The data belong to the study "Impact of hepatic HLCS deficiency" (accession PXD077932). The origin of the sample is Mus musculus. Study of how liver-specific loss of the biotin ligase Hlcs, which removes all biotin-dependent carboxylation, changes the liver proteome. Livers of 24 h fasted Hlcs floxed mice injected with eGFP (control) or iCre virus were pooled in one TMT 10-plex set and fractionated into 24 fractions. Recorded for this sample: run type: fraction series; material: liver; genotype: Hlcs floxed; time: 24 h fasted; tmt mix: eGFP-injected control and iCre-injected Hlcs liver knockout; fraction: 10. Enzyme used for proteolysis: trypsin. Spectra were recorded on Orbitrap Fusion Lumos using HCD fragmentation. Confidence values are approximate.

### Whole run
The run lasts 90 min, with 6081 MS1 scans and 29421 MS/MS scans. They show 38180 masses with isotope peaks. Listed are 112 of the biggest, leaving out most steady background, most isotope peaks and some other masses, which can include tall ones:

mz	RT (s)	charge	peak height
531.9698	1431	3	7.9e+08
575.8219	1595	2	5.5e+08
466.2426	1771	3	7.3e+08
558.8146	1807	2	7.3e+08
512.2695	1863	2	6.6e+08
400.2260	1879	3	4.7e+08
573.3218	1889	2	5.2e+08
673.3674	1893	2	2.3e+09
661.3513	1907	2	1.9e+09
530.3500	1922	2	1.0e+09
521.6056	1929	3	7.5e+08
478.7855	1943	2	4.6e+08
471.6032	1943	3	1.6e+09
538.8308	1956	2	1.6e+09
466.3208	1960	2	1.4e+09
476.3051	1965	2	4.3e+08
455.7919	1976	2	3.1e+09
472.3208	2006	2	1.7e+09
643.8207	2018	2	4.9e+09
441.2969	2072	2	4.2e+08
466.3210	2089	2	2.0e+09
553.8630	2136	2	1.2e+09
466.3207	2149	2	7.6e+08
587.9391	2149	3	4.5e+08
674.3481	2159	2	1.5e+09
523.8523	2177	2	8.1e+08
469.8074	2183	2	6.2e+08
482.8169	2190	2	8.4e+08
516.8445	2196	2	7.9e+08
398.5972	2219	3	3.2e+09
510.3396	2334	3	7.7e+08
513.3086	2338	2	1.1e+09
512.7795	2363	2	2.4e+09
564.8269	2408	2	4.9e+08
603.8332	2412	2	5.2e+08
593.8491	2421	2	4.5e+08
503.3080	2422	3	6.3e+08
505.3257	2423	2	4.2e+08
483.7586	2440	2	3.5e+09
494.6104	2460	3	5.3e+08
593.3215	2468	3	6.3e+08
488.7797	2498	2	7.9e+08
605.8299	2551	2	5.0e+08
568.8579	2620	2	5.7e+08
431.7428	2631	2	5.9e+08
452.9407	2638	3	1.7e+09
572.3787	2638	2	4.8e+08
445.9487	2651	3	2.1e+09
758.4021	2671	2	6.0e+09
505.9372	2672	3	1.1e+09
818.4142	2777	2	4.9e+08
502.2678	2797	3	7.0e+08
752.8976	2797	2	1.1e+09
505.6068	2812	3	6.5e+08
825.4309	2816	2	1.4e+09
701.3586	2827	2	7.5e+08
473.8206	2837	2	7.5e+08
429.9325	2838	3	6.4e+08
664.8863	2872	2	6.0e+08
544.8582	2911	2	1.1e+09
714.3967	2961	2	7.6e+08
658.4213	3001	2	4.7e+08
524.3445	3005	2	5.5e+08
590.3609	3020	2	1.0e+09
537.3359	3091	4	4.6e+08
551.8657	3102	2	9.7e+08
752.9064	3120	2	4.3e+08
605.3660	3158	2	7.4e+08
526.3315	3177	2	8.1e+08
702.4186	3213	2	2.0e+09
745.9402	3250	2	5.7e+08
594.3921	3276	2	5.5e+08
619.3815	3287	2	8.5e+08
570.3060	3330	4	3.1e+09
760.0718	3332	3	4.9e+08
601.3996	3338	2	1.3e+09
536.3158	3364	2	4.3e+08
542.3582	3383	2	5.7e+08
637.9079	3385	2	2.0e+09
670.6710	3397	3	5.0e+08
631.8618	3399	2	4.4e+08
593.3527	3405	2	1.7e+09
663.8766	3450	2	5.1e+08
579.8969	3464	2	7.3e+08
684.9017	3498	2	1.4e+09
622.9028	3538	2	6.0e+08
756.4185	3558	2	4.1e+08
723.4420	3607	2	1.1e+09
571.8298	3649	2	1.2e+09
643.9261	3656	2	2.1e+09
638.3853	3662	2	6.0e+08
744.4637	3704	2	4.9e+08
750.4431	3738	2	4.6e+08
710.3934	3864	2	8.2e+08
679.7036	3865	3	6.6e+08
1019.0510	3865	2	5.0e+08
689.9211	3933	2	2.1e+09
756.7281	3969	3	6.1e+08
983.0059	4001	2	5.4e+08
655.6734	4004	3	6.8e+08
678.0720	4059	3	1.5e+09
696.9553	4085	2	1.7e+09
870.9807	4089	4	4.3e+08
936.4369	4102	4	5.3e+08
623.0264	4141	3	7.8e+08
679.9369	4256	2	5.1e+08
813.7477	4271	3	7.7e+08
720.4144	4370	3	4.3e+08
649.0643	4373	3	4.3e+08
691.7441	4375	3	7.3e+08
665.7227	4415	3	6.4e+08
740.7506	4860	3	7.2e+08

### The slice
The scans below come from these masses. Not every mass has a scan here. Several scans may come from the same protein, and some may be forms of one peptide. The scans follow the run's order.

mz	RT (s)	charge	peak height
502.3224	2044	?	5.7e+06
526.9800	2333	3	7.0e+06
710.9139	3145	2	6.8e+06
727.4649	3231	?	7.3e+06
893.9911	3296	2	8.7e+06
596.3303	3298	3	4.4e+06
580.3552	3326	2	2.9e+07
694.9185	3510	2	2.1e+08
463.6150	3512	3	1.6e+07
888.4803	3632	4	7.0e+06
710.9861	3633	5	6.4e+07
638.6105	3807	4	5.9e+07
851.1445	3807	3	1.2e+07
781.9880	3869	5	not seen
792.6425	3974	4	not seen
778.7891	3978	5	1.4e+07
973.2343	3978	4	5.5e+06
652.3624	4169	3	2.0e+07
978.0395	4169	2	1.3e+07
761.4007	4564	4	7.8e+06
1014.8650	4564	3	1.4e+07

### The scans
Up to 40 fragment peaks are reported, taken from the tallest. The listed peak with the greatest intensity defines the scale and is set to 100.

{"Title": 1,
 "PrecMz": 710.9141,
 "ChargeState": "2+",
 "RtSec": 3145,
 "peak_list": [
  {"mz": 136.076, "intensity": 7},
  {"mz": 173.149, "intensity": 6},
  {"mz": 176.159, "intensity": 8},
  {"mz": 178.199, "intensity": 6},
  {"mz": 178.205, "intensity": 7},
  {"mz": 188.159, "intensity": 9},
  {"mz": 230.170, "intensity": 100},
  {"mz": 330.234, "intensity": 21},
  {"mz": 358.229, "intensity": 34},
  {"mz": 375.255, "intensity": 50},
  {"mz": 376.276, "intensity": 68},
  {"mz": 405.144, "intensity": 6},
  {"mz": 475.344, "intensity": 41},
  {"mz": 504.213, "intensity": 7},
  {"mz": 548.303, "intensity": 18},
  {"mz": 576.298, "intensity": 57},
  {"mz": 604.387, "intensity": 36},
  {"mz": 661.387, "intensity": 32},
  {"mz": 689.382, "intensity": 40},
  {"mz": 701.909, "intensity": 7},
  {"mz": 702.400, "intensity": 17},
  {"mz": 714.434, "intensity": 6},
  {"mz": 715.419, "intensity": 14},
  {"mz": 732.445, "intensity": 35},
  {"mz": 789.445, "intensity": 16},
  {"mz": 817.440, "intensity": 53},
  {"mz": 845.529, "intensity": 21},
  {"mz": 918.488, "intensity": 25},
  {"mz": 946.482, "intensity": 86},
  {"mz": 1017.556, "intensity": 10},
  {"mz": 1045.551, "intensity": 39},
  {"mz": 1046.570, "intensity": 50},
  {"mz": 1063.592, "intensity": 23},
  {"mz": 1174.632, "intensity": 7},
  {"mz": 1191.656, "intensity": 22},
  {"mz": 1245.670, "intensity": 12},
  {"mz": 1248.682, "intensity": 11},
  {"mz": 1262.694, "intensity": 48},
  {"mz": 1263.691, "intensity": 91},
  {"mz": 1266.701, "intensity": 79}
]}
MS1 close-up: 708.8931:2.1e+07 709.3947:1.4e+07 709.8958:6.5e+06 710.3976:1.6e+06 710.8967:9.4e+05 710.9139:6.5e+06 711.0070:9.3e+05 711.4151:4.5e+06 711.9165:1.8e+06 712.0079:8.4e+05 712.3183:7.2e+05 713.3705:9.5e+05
Explained peaks: y1 = 376.28; y2 = 475.34; y3 = 604.39; y4 = 732.45; y5 = 845.53; y6 = 1063.59; b1 = 358.23; b2 = 576.30; b3 = 689.38; b4 = 817.44; b5 = 946.48; b6 = 1045.55; y4-H2O = 714.43; y4-NH3 = 715.42; y6-NH3 = 1046.57; a1 = 330.23; a2 = 548.30; a3 = 661.39; a4 = 789.45; a5 = 918.49; a6 = 1017.56; precursor-H2O(2+) = 701.91; precursor-NH3(2+) = 702.40; whole tag = 230.17
Call: (tmt)-QW(diox)LQEVK(tmt) - high

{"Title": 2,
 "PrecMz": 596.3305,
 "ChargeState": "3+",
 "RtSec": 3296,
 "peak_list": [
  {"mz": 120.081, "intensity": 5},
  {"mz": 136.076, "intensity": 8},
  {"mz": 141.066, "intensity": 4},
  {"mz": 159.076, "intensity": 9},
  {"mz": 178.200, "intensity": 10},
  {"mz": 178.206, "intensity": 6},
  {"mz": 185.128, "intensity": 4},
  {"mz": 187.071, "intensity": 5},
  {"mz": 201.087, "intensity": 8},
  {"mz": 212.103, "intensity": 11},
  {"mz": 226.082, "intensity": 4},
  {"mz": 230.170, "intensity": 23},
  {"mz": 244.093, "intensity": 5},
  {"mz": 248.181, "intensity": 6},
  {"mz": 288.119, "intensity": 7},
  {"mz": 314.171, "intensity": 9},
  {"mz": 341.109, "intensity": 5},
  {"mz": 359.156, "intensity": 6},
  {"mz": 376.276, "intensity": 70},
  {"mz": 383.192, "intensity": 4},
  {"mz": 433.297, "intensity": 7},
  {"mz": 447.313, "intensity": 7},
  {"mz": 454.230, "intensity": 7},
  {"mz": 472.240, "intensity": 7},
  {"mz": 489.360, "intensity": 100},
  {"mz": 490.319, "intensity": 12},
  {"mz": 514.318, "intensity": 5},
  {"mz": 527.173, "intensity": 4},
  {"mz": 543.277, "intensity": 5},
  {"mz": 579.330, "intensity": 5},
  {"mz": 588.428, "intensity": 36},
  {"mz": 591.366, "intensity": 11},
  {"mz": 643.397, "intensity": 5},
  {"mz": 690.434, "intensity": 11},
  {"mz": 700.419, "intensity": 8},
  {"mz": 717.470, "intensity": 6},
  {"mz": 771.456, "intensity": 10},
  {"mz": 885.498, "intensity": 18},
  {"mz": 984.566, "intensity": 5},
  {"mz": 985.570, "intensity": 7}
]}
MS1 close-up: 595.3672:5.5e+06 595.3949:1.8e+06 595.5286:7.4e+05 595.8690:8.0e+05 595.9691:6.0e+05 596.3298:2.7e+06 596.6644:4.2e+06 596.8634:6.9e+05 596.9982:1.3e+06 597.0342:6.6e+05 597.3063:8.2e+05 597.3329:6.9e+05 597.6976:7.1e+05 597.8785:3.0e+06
Explained peaks: y1 = 376.28; y2 = 489.36; y3 = 588.43; y4 = 717.47; b2 = 159.08; b4 = 359.16; b5 = 472.24; b6 = 543.28; b2-H2O = 141.07; b3-H2O = 212.10; b5-H2O = 454.23; internal-LA = 185.13; internal-GE = 187.07; internal-AE = 201.09; internal-EN-H2O = 226.08; internal-EN = 244.09; internal-SAE = 288.12; internal-AEL = 314.17; whole tag = 230.17
Call: ASAELALGENNEVLK(tmt) - very high

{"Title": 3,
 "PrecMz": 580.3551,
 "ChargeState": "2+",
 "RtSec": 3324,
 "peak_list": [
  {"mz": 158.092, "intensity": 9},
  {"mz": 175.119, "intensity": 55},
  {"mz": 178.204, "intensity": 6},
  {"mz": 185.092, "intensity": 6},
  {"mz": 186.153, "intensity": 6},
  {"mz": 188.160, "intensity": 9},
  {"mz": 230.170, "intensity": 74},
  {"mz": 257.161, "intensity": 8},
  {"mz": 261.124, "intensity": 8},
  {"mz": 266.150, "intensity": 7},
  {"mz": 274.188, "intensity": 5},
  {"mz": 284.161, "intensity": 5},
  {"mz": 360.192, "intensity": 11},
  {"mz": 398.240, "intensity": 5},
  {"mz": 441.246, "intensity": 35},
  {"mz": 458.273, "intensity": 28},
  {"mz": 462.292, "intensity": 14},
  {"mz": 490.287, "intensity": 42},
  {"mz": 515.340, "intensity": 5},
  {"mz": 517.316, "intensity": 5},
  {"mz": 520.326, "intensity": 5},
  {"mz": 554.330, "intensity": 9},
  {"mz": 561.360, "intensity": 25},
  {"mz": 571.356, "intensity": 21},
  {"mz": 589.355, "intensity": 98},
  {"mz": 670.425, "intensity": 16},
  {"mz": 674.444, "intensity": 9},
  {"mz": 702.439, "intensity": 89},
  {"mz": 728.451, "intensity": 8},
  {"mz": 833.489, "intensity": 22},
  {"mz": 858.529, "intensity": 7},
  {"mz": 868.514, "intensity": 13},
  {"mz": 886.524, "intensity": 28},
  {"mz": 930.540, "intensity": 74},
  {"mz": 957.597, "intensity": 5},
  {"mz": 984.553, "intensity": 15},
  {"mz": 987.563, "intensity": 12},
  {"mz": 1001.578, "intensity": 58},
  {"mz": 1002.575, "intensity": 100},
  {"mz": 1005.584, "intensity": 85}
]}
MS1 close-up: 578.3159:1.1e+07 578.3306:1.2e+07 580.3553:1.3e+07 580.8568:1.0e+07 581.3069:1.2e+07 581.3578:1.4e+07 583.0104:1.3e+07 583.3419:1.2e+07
Explained peaks: y1 = 175.12; y2 = 274.19; y4 = 458.27; y5 = 571.36; y6 = 670.43; y7 = 833.49; b2 = 490.29; b3 = 589.36; b4 = 702.44; b6 = 886.52; y1-NH3 = 158.09; y2-NH3 = 257.16; y4-NH3 = 441.25; y5-NH3 = 554.33; b6-H2O = 868.51; a2 = 462.29; a3 = 561.36; a4 = 674.44; a6 = 858.53; internal-PS = 185.09; internal-PSV-H2O = 266.15; internal-PSV = 284.16; whole tag = 230.17
Call: (tmt)-PYVLPSVR - very high

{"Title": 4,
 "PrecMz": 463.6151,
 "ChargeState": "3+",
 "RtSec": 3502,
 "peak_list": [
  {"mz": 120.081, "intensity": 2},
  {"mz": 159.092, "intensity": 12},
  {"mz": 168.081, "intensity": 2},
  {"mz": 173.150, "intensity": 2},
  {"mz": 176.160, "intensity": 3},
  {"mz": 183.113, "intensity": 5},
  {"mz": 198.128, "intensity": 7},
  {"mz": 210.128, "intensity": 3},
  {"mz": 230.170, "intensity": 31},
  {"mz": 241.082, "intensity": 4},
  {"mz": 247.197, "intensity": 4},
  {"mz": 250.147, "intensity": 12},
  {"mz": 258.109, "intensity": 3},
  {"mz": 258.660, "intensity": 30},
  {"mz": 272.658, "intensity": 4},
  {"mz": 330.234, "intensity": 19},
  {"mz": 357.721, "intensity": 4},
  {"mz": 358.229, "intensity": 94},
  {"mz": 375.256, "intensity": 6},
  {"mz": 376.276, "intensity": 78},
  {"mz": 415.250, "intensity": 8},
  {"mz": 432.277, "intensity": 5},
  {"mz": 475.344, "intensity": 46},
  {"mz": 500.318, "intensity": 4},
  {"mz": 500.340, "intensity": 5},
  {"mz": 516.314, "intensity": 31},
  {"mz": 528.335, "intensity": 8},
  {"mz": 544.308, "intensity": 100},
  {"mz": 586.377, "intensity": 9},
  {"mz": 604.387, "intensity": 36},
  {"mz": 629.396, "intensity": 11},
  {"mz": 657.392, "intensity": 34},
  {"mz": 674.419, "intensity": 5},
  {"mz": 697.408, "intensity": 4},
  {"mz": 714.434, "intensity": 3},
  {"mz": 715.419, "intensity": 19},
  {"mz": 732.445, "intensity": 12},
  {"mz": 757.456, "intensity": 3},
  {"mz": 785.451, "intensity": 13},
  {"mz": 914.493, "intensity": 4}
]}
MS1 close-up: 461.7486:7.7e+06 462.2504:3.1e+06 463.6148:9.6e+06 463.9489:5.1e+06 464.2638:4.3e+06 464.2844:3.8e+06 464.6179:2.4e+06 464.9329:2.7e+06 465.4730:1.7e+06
Relative to scan 1, the neutral mass is about 31.99 Da lighter. Recurring here: that scan's b1, y1, y2, y3 and y4. Shifted by that mass: that scan's b2 to 544.31, b3 to 657.39, b4 to 785.45, b5 to 914.49.
Explained peaks: y1 = 376.28; y2 = 475.34; y3 = 604.39; y4 = 732.45; y6(2+) = 516.31; b1 = 358.23; b2 = 544.31; b3 = 657.39; b4 = 785.45; b5 = 914.49; y3-H2O = 586.38; y4-H2O = 714.43; y4-NH3 = 715.42; y4-H2O(2+) = 357.72; a1 = 330.23; a3 = 629.40; a4 = 757.46; internal-QE = 258.11; immonium W = 159.09; whole tag = 230.17
Call: (tmt)-QWLQEVK(tmt) - very high

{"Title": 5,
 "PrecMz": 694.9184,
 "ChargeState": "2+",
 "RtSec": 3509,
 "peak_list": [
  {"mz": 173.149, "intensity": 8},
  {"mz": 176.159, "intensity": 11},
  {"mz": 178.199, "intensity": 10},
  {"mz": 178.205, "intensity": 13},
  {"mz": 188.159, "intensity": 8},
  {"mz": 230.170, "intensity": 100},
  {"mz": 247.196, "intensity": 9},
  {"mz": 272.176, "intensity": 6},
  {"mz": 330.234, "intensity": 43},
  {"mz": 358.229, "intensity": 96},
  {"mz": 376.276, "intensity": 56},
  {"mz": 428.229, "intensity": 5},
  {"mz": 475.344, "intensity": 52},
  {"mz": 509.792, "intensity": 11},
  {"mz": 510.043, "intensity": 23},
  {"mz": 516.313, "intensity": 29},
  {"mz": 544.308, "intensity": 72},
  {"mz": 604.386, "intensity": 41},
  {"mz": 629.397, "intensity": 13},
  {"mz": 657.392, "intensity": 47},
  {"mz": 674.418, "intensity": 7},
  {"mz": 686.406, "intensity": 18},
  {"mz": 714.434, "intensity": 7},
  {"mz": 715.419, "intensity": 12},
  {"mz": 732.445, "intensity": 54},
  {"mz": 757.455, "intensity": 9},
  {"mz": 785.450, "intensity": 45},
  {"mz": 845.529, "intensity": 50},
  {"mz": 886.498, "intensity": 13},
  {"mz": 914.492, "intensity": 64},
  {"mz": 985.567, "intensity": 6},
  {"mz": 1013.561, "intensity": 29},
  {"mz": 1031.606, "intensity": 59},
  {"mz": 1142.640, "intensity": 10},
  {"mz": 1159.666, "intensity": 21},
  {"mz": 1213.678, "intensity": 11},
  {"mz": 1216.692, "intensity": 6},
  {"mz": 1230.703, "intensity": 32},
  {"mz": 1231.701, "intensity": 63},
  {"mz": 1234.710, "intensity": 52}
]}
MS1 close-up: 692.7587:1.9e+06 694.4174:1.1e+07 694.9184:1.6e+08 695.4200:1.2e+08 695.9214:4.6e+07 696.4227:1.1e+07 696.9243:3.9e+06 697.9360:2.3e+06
The same neutral mass as scan 4, in a different charge state and at about the same time. Recurring here: scan 4's b3, b4, b5, y1, y2, y3, y4 and y6(2+).
Explained peaks: y1 = 376.28; y2 = 475.34; y3 = 604.39; y4 = 732.45; y5 = 845.53; y6 = 1031.61; y6(2+) = 516.31; b1 = 358.23; b2 = 544.31; b3 = 657.39; b4 = 785.45; b5 = 914.49; b6 = 1013.56; y4-H2O = 714.43; y4-NH3 = 715.42; a1 = 330.23; a3 = 629.40; a4 = 757.46; a5 = 886.50; a6 = 985.57; precursor-NH3(2+) = 686.41; internal-WLQ = 428.23; whole tag = 230.17
Call: (tmt)-QWLQEVK(tmt) - very high

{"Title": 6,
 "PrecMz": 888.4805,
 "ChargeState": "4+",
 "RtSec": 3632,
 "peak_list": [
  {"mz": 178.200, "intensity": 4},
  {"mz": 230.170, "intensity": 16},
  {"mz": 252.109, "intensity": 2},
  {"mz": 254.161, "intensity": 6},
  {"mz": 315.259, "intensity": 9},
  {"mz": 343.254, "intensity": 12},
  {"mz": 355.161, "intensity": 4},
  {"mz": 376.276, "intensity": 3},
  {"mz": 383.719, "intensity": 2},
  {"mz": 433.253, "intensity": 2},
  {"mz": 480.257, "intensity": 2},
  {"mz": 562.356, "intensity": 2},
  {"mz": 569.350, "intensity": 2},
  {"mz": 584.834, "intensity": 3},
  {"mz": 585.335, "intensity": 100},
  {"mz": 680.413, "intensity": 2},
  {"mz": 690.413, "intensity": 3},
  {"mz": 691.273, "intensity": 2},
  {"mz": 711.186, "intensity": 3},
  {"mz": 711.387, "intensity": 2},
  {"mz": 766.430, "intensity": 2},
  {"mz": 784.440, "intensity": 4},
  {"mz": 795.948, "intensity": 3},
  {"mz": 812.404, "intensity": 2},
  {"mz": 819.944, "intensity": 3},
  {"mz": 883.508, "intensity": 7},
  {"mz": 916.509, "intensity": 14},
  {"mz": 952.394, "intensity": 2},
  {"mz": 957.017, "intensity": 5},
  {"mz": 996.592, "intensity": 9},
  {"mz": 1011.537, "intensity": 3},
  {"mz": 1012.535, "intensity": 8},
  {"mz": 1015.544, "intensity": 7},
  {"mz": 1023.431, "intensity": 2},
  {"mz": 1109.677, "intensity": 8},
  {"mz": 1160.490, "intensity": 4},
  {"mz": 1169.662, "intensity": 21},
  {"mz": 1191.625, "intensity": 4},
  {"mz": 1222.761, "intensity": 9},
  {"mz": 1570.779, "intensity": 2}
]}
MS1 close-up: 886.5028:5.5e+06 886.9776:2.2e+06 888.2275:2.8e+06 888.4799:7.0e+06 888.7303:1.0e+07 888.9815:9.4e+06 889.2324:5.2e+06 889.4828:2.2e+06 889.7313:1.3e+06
Explained peaks: y1 = 376.28; y2 = 562.36; y3 = 690.41; y5 = 916.51; y7 = 1169.66; y7(2+) = 585.34; y12(2+) = 819.94; b1 = 343.25; b3 = 569.35; b5 = 784.44; b6 = 883.51; b7 = 996.59; b8 = 1109.68; b9 = 1222.76; b10(2+) = 680.41; b12(2+) = 795.95; b15(2+) = 957.02; b20(2+) = 1191.63; b5-H2O = 766.43; a1 = 315.26; internal-HN = 252.11; internal-PR = 254.16; internal-PEQ = 355.16; internal-PRPE = 480.26; whole tag = 230.17
Call: (tmt)-IPEQSVLLLHAC(cam)AHNPTGVDPRPEQWK(tmt) - very high

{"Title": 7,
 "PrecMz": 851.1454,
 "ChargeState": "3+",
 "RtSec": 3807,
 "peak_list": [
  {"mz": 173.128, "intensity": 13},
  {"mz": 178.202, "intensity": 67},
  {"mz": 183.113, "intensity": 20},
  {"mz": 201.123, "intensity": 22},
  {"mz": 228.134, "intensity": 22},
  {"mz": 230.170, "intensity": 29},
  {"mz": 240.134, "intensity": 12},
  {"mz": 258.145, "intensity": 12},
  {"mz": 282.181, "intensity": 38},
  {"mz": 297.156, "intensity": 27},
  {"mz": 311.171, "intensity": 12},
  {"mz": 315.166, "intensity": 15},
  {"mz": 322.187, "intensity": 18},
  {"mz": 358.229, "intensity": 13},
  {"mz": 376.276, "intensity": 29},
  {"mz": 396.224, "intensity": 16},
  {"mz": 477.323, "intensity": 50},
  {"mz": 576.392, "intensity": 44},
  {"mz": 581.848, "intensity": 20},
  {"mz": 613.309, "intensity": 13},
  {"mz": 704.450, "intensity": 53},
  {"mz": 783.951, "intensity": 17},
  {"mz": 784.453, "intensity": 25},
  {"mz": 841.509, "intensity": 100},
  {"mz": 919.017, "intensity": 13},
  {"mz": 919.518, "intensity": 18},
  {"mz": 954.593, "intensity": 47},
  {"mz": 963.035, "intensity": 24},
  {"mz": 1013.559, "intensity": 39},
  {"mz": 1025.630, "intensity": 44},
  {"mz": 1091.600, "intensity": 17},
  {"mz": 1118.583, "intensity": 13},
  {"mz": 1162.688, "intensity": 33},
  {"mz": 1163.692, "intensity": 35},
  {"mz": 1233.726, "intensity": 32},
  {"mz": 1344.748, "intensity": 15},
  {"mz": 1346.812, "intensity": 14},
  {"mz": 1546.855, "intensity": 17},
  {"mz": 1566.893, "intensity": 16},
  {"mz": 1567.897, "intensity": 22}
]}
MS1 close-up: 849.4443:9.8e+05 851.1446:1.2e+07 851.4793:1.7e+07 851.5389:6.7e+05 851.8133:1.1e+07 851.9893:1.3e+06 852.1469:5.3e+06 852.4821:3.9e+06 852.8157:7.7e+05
Explained peaks: y1 = 376.28; y2 = 477.32; y3 = 576.39; y4 = 704.45; y5 = 841.51; y6 = 954.59; y7 = 1025.63; y8 = 1162.69; y8(2+) = 581.85; y9 = 1233.73; y10 = 1346.81; y12 = 1566.89; y12(2+) = 783.95; y15(2+) = 919.02; b2 = 201.12; b2-H2O = 183.11; b3-H2O = 282.18; a2 = 173.13; internal-QV = 228.13; internal-SVA-H2O = 240.13; internal-SVA = 258.15; internal-SVAG = 315.17; internal-LAH = 322.19; whole tag = 230.17; y12(2+)+i = 784.45; y15(2+)+i = 919.52; y8+i = 1163.69; y12+i = 1567.90
Call: ISVAGVTSGNVGYLAHAIHQVTK(tmt) - very high

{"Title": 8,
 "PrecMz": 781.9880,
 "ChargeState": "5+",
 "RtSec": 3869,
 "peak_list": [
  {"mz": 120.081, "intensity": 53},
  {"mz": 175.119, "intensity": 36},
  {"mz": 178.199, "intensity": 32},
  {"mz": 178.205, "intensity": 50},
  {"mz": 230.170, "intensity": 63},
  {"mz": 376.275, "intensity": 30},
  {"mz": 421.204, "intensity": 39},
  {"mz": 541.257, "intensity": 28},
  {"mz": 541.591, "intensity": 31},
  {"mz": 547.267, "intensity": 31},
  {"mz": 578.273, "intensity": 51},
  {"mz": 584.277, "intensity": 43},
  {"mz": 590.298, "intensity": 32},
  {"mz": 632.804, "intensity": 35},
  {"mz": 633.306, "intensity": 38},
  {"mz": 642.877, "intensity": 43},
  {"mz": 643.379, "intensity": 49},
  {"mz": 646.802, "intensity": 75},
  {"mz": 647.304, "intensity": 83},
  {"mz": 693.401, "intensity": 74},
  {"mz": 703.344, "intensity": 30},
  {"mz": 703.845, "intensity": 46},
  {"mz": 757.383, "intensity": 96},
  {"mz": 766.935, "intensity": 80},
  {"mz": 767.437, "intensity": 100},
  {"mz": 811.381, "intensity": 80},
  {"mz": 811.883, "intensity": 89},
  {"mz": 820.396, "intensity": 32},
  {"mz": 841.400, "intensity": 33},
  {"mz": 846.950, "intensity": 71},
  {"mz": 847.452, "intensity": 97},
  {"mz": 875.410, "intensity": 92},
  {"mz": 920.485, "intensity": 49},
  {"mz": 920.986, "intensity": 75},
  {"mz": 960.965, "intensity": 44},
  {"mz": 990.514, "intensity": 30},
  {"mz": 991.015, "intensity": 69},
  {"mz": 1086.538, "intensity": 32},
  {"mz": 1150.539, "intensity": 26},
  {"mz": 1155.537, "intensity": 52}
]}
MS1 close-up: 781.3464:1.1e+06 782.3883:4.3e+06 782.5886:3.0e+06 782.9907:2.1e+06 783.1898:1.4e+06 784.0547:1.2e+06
Explained peaks: y1 = 175.12; y6 = 757.38; y9(2+) = 642.88; y10(2+) = 693.40; y11(2+) = 766.94; y12(2+) = 846.95; y13(2+) = 920.49; b4 = 590.30; b6 = 841.40; b6(2+) = 421.20; b8 = 1155.54; b8(2+) = 578.27; b9(2+) = 646.80; b10(2+) = 703.34; b12(2+) = 811.38; b12(3+) = 541.26; b13(2+) = 875.41; immonium F = 120.08; whole tag = 230.17; b12(3+)+i = 541.59; y9(2+)+i = 643.38; b9(2+)+i = 647.30; b10(2+)+i = 703.85; y11(2+)+i = 767.44; b12(2+)+i = 811.88; y12(2+)+i = 847.45; y13(2+)+i = 920.99
Call: (tmt)-EGSSHNWQHITDQIGM(ox)FC(cam)FTGLK(tmt)PEQVER - very high

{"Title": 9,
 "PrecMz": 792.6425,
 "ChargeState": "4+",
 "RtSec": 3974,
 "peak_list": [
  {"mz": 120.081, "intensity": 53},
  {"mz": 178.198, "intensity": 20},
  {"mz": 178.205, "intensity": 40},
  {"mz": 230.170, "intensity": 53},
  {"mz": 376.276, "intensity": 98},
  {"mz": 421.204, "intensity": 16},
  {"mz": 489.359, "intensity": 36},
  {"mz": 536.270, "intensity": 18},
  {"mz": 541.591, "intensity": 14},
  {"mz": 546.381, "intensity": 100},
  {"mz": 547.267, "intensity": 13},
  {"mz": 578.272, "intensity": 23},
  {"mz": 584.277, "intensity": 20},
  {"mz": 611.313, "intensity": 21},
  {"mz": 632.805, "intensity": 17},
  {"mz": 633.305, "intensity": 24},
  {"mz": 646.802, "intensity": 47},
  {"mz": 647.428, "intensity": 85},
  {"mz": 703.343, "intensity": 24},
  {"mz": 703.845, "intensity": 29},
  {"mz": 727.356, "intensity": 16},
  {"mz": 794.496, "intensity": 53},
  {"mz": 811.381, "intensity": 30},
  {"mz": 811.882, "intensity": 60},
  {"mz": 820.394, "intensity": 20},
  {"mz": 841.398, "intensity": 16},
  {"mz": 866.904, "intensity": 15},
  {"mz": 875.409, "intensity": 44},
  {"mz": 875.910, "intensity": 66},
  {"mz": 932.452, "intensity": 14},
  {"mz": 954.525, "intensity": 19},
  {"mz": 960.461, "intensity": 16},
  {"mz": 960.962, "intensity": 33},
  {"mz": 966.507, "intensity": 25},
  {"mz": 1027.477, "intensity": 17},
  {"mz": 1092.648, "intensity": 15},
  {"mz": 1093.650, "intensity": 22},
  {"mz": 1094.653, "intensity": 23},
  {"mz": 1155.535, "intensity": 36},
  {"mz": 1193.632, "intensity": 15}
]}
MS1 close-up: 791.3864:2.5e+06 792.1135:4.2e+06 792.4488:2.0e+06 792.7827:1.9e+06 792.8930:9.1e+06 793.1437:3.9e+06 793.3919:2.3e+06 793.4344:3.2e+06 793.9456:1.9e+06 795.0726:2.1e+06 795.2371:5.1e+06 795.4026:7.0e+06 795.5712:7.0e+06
Relative to scan 8, the neutral mass is about 738.36 Da lighter. Shared peaks include scan 8's b6, b6(2+), b8, b8(2+), b9(2+), b10(2+), b12(2+) and b13(2+).
Explained peaks: y1 = 376.28; y2 = 489.36; y3 = 546.38; y4 = 647.43; y5 = 794.50; y6 = 954.53; b5 = 727.36; b6 = 841.40; b6(2+) = 421.20; b7 = 1027.48; b8 = 1155.54; b8(2+) = 578.27; b9(2+) = 646.80; b10(2+) = 703.34; b12(2+) = 811.38; b13(2+) = 875.41; b15(2+) = 960.46; b13-NH3(2+) = 866.90; immonium F = 120.08; whole tag = 230.17; b10(2+)+i = 703.85; b13(2+)+i = 875.91; b15(2+)+i = 960.96
Call: (tmt)-EGSSHNWQHITDQIGM(ox)FC(cam)FTGLK(tmt) - very high

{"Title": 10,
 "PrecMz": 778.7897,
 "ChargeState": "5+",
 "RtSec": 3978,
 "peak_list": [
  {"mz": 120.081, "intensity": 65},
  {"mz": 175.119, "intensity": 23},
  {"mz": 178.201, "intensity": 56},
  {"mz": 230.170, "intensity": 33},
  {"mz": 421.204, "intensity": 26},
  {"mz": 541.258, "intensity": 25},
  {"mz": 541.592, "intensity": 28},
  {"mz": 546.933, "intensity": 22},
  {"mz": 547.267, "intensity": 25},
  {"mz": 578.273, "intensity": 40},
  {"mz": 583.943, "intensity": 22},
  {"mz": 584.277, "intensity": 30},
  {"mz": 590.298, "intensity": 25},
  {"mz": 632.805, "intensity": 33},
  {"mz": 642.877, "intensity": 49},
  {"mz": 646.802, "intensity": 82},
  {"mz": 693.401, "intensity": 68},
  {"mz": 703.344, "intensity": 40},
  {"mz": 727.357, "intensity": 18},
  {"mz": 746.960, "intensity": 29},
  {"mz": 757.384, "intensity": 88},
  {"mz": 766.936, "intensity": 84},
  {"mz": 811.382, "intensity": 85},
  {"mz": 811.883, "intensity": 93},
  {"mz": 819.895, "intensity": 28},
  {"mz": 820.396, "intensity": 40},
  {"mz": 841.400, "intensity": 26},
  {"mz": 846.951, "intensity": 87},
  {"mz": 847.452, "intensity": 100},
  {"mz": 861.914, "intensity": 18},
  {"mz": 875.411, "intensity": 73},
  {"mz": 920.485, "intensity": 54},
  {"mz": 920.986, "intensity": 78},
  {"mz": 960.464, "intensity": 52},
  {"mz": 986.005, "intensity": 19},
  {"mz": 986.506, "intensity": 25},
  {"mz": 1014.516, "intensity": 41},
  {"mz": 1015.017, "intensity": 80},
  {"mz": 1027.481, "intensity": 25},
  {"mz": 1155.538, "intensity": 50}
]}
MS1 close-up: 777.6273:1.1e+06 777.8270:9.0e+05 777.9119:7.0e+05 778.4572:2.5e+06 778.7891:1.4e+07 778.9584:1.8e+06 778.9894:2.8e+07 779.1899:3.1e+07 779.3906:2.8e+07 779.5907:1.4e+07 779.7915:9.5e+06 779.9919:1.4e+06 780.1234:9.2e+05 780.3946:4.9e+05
Relative to scan 8, this peptide measures about 15.99 Da lighter. Recurring here: that scan's b13(2+), y1, y6, y9(2+), y10(2+), y11(2+), y12(2+) and y13(2+).
Explained peaks: y1 = 175.12; y6 = 757.38; y9(2+) = 642.88; y10(2+) = 693.40; y11(2+) = 766.94; y12(2+) = 846.95; y13(2+) = 920.49; y14(2+) = 986.01; y15(2+) = 1014.52; b4 = 590.30; b5 = 727.36; b6 = 841.40; b6(2+) = 421.20; b7 = 1027.48; b8 = 1155.54; b8(2+) = 578.27; b9(2+) = 646.80; b10(2+) = 703.34; b12(2+) = 811.38; b12(3+) = 541.26; b13(2+) = 875.41; b13(3+) = 583.94; b15(2+) = 960.46; immonium F = 120.08; whole tag = 230.17; b12(3+)+i = 541.59; b13(3+)+i = 584.28; b12(2+)+i = 811.88; y12(2+)+i = 847.45; y13(2+)+i = 920.99; y14(2+)+i = 986.51; y15(2+)+i = 1015.02
Call: (tmt)-EGSSHNWQHITDQIGMFC(cam)FTGLK(tmt)PEQVER - very high

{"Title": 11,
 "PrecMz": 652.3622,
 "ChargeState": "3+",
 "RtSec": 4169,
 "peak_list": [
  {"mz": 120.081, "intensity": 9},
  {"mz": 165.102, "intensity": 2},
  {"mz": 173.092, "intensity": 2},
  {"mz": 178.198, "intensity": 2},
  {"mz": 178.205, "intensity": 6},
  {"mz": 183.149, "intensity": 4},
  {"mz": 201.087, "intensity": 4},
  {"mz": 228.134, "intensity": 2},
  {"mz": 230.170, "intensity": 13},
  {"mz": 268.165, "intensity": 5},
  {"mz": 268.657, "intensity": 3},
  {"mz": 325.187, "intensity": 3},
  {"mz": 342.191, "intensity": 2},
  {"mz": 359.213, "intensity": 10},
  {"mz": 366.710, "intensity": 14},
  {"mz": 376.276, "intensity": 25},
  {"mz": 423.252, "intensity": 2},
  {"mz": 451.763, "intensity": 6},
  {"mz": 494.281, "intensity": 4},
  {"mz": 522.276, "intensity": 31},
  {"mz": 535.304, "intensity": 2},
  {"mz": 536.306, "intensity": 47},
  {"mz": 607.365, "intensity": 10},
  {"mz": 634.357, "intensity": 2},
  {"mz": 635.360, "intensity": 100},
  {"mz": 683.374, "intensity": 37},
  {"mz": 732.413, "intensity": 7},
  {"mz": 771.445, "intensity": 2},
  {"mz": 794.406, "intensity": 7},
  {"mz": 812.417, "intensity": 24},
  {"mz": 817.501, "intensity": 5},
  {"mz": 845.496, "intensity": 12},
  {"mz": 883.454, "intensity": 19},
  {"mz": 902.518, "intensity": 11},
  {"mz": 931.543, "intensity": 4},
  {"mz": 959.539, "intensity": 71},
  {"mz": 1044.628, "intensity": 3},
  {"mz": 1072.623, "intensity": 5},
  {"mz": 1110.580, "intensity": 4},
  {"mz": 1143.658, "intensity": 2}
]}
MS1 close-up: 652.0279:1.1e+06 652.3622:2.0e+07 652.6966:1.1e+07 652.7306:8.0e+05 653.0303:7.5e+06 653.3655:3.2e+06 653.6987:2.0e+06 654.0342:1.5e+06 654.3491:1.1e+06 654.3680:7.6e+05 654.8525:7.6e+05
Explained peaks: y1 = 376.28; y2 = 536.31; y2(2+) = 268.66; y3 = 683.37; y3(2+) = 342.19; y4 = 812.42; y5 = 883.45; y8 = 1110.58; b1 = 359.21; b2 = 522.28; b3 = 635.36; b4 = 732.41; b5 = 845.50; b6 = 902.52; b7 = 959.54; b8 = 1072.62; b9 = 1143.66; y4-H2O = 794.41; a2 = 494.28; a3 = 607.37; a5 = 817.50; a7 = 931.54; a8 = 1044.63; internal-AE-CO = 173.09; internal-AE = 201.09; internal-IGG = 228.13; internal-PIG = 268.17; internal-PIGG = 325.19; immonium F = 120.08; whole tag = 230.17
Call: (tmt)-EYLPIGGLAEFC(cam)K(tmt) - very high

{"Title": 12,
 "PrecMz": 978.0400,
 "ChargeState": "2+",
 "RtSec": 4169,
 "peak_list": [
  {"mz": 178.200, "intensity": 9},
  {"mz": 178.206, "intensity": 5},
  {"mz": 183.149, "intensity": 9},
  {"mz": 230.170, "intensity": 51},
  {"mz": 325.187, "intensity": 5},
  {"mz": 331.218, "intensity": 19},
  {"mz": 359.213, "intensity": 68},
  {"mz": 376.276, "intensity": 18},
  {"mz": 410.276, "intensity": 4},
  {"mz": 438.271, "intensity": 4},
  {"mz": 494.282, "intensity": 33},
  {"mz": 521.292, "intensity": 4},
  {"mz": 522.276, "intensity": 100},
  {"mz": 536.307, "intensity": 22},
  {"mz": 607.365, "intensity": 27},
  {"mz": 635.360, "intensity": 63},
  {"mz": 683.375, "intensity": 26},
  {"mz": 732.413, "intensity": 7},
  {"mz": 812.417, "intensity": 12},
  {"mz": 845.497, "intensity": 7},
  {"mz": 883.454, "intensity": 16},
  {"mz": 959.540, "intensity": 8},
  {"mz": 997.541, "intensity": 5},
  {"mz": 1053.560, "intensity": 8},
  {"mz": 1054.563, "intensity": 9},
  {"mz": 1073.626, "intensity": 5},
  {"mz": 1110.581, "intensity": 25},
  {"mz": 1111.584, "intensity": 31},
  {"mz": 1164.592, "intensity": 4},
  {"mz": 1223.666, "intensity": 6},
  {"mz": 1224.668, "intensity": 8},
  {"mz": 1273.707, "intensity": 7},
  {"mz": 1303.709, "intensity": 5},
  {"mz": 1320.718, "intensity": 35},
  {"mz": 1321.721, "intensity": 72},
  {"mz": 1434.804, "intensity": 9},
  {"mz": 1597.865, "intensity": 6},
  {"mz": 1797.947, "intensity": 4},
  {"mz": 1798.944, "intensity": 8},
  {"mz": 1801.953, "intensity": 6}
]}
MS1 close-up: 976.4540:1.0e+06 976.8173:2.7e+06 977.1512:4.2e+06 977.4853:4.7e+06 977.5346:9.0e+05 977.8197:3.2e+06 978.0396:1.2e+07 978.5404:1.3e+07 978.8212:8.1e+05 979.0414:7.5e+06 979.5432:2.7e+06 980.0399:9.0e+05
Same neutral mass as scan 11, in a different charge state and at about the same time. Recurring here: scan 11's b5, b7, y1, y2, y3, y4, y5 and y8.
Explained peaks: y1 = 376.28; y2 = 536.31; y3 = 683.38; y4 = 812.42; y5 = 883.45; y7 = 1053.56; y8 = 1110.58; y9 = 1223.67; y10 = 1320.72; b1 = 359.21; b2 = 522.28; b3 = 635.36; b4 = 732.41; b5 = 845.50; b7 = 959.54; a1 = 331.22; a2 = 494.28; a3 = 607.37; internal-PIGG = 325.19; internal-PIGGL = 438.27; whole tag = 230.17; y7+i = 1054.56; y8+i = 1111.58; y9+i = 1224.67
Call: (tmt)-EYLPIGGLAEFC(cam)K(tmt) - very high

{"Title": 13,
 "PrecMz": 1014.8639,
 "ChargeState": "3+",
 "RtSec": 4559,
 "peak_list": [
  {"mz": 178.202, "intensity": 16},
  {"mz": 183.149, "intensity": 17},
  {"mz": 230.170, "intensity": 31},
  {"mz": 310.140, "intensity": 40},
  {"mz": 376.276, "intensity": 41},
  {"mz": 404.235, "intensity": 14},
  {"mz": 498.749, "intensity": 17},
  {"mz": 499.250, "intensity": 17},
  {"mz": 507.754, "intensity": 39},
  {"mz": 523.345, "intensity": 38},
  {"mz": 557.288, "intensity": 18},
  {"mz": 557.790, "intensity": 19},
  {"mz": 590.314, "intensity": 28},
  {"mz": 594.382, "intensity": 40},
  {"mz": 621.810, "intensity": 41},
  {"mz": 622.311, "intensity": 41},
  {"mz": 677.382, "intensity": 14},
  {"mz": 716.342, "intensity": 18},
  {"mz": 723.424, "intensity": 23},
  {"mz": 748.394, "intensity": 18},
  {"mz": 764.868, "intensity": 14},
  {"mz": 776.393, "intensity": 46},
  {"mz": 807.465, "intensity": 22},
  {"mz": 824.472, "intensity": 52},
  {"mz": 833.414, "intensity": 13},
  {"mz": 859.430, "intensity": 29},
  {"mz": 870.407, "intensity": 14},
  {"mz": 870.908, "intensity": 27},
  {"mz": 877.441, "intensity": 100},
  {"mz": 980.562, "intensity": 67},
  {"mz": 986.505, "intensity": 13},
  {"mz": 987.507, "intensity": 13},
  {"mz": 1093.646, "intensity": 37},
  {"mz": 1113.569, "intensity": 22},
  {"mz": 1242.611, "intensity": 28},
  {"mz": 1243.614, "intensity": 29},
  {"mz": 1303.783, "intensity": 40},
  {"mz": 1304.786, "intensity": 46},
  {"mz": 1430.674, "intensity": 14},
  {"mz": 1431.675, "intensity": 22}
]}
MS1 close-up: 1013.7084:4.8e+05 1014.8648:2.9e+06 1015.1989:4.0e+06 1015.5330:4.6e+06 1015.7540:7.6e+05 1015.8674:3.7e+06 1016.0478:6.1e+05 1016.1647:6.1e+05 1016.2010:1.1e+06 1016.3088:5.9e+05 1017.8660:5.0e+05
Explained peaks: y1 = 376.28; y2 = 523.35; y3 = 594.38; y4 = 723.42; y5 = 824.47; y7 = 980.56; y8 = 1093.65; y10 = 1303.78; b2 = 404.24; b3 = 590.31; b4 = 776.39; b5 = 877.44; b6(2+) = 507.75; b7 = 1113.57; b7(2+) = 557.29; b8 = 1242.61; b8(2+) = 621.81; b10 = 1430.67; b13(2+) = 870.41; b5-H2O = 859.43; b6-H2O(2+) = 498.75; a4 = 748.39; internal-PPD = 310.14; whole tag = 230.17; b6-H2O(2+)+i = 499.25; b7(2+)+i = 557.79; b8(2+)+i = 622.31; b13(2+)+i = 870.91; b8+i = 1243.61; y10+i = 1304.79; b10+i = 1431.68
Call: (tmt)-SSWWTHVEMGPPDPILGVTEAFK(tmt) - very high

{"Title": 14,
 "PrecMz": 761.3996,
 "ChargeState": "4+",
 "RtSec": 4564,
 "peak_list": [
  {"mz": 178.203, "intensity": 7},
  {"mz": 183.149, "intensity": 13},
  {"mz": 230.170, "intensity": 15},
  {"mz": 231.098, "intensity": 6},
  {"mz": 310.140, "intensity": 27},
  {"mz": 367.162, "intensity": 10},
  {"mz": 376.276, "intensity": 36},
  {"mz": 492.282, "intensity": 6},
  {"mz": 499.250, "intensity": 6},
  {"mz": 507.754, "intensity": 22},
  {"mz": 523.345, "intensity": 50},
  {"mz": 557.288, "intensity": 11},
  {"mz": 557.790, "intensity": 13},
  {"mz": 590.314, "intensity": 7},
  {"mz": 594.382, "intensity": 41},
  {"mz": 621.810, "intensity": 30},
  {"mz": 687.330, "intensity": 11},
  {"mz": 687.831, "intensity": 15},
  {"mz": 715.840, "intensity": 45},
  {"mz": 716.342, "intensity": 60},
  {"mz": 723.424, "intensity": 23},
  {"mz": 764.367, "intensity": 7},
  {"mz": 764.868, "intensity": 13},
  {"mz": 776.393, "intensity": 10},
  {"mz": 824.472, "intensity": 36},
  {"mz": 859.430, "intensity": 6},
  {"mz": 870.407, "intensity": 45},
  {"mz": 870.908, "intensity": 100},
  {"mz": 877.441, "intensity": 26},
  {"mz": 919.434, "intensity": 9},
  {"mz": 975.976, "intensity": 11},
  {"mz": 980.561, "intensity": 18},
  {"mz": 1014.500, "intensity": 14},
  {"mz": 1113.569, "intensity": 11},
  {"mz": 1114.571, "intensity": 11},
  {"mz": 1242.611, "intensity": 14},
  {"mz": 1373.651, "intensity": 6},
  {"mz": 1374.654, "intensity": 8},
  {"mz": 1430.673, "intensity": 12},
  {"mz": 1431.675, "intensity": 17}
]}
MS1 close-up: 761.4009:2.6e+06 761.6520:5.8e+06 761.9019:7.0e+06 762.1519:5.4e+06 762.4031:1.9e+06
The same neutral mass as scan 13, at another charge and at about the same time. The peaks in common include that scan's b10, b13(2+), y1, y2, y3, y4, y5 and y7.
Explained peaks: y1 = 376.28; y2 = 523.35; y3 = 594.38; y4 = 723.42; y5 = 824.47; y7 = 980.56; b3 = 590.31; b4 = 776.39; b5 = 877.44; b6 = 1014.50; b6(2+) = 507.75; b7 = 1113.57; b7(2+) = 557.29; b8 = 1242.61; b8(2+) = 621.81; b9 = 1373.65; b9(2+) = 687.33; b10 = 1430.67; b10(2+) = 715.84; b11(2+) = 764.37; b13(2+) = 870.41; b5-H2O = 859.43; internal-TE = 231.10; internal-PPD = 310.14; internal-GPPD = 367.16; whole tag = 230.17; b7(2+)+i = 557.79; b9(2+)+i = 687.83; b10(2+)+i = 716.34; b7+i = 1114.57; b9+i = 1374.65; b10+i = 1431.68
Call: (tmt)-SSWWTHVEMGPPDPILGVTEAFK(tmt) - very high

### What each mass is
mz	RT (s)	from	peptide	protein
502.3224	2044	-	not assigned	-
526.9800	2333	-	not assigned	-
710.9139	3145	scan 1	(tmt)-QW(diox)LQEVK(tmt)	Got2
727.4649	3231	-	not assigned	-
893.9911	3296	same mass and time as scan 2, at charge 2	ASAELALGENNEVLK(tmt)	Got2
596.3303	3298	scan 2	ASAELALGENNEVLK(tmt)	Got2
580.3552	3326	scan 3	(tmt)-PYVLPSVR	Got2
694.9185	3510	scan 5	(tmt)-QWLQEVK(tmt)	Got2
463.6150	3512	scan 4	(tmt)-QWLQEVK(tmt)	Got2
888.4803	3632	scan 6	(tmt)-IPEQSVLLLHAC(cam)AHNPTGVDPRPEQWK(tmt)	Got2
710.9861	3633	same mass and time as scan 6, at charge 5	(tmt)-IPEQSVLLLHAC(cam)AHNPTGVDPRPEQWK(tmt)	Got2
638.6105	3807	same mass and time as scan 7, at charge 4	ISVAGVTSGNVGYLAHAIHQVTK(tmt)	Got2
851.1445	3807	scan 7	ISVAGVTSGNVGYLAHAIHQVTK(tmt)	Got2
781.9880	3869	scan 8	(tmt)-EGSSHNWQHITDQIGM(ox)FC(cam)FTGLK(tmt)PEQVER	Got2
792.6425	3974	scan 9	(tmt)-EGSSHNWQHITDQIGM(ox)FC(cam)FTGLK(tmt)	Got2
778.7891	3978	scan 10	(tmt)-EGSSHNWQHITDQIGMFC(cam)FTGLK(tmt)PEQVER	Got2
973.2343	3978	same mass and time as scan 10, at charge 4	(tmt)-EGSSHNWQHITDQIGMFC(cam)FTGLK(tmt)PEQVER	Got2
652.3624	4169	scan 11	(tmt)-EYLPIGGLAEFC(cam)K(tmt)	Got2
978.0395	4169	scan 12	(tmt)-EYLPIGGLAEFC(cam)K(tmt)	Got2
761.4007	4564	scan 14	(tmt)-SSWWTHVEMGPPDPILGVTEAFK(tmt)	Got2
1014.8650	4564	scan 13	(tmt)-SSWWTHVEMGPPDPILGVTEAFK(tmt)	Got2

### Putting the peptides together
- Scans 1, 2, 3, 4, 5, 6, 7, 8, 9, 10, 11, 12, 13 and 14: 9 peptides of Aspartate aminotransferase, mitochondrial (Got2, P05202). These scans cover residues 30-52, 74-81, 95-122, 201-227, 339-345, 365-393 and 408-430 of its 430 residues.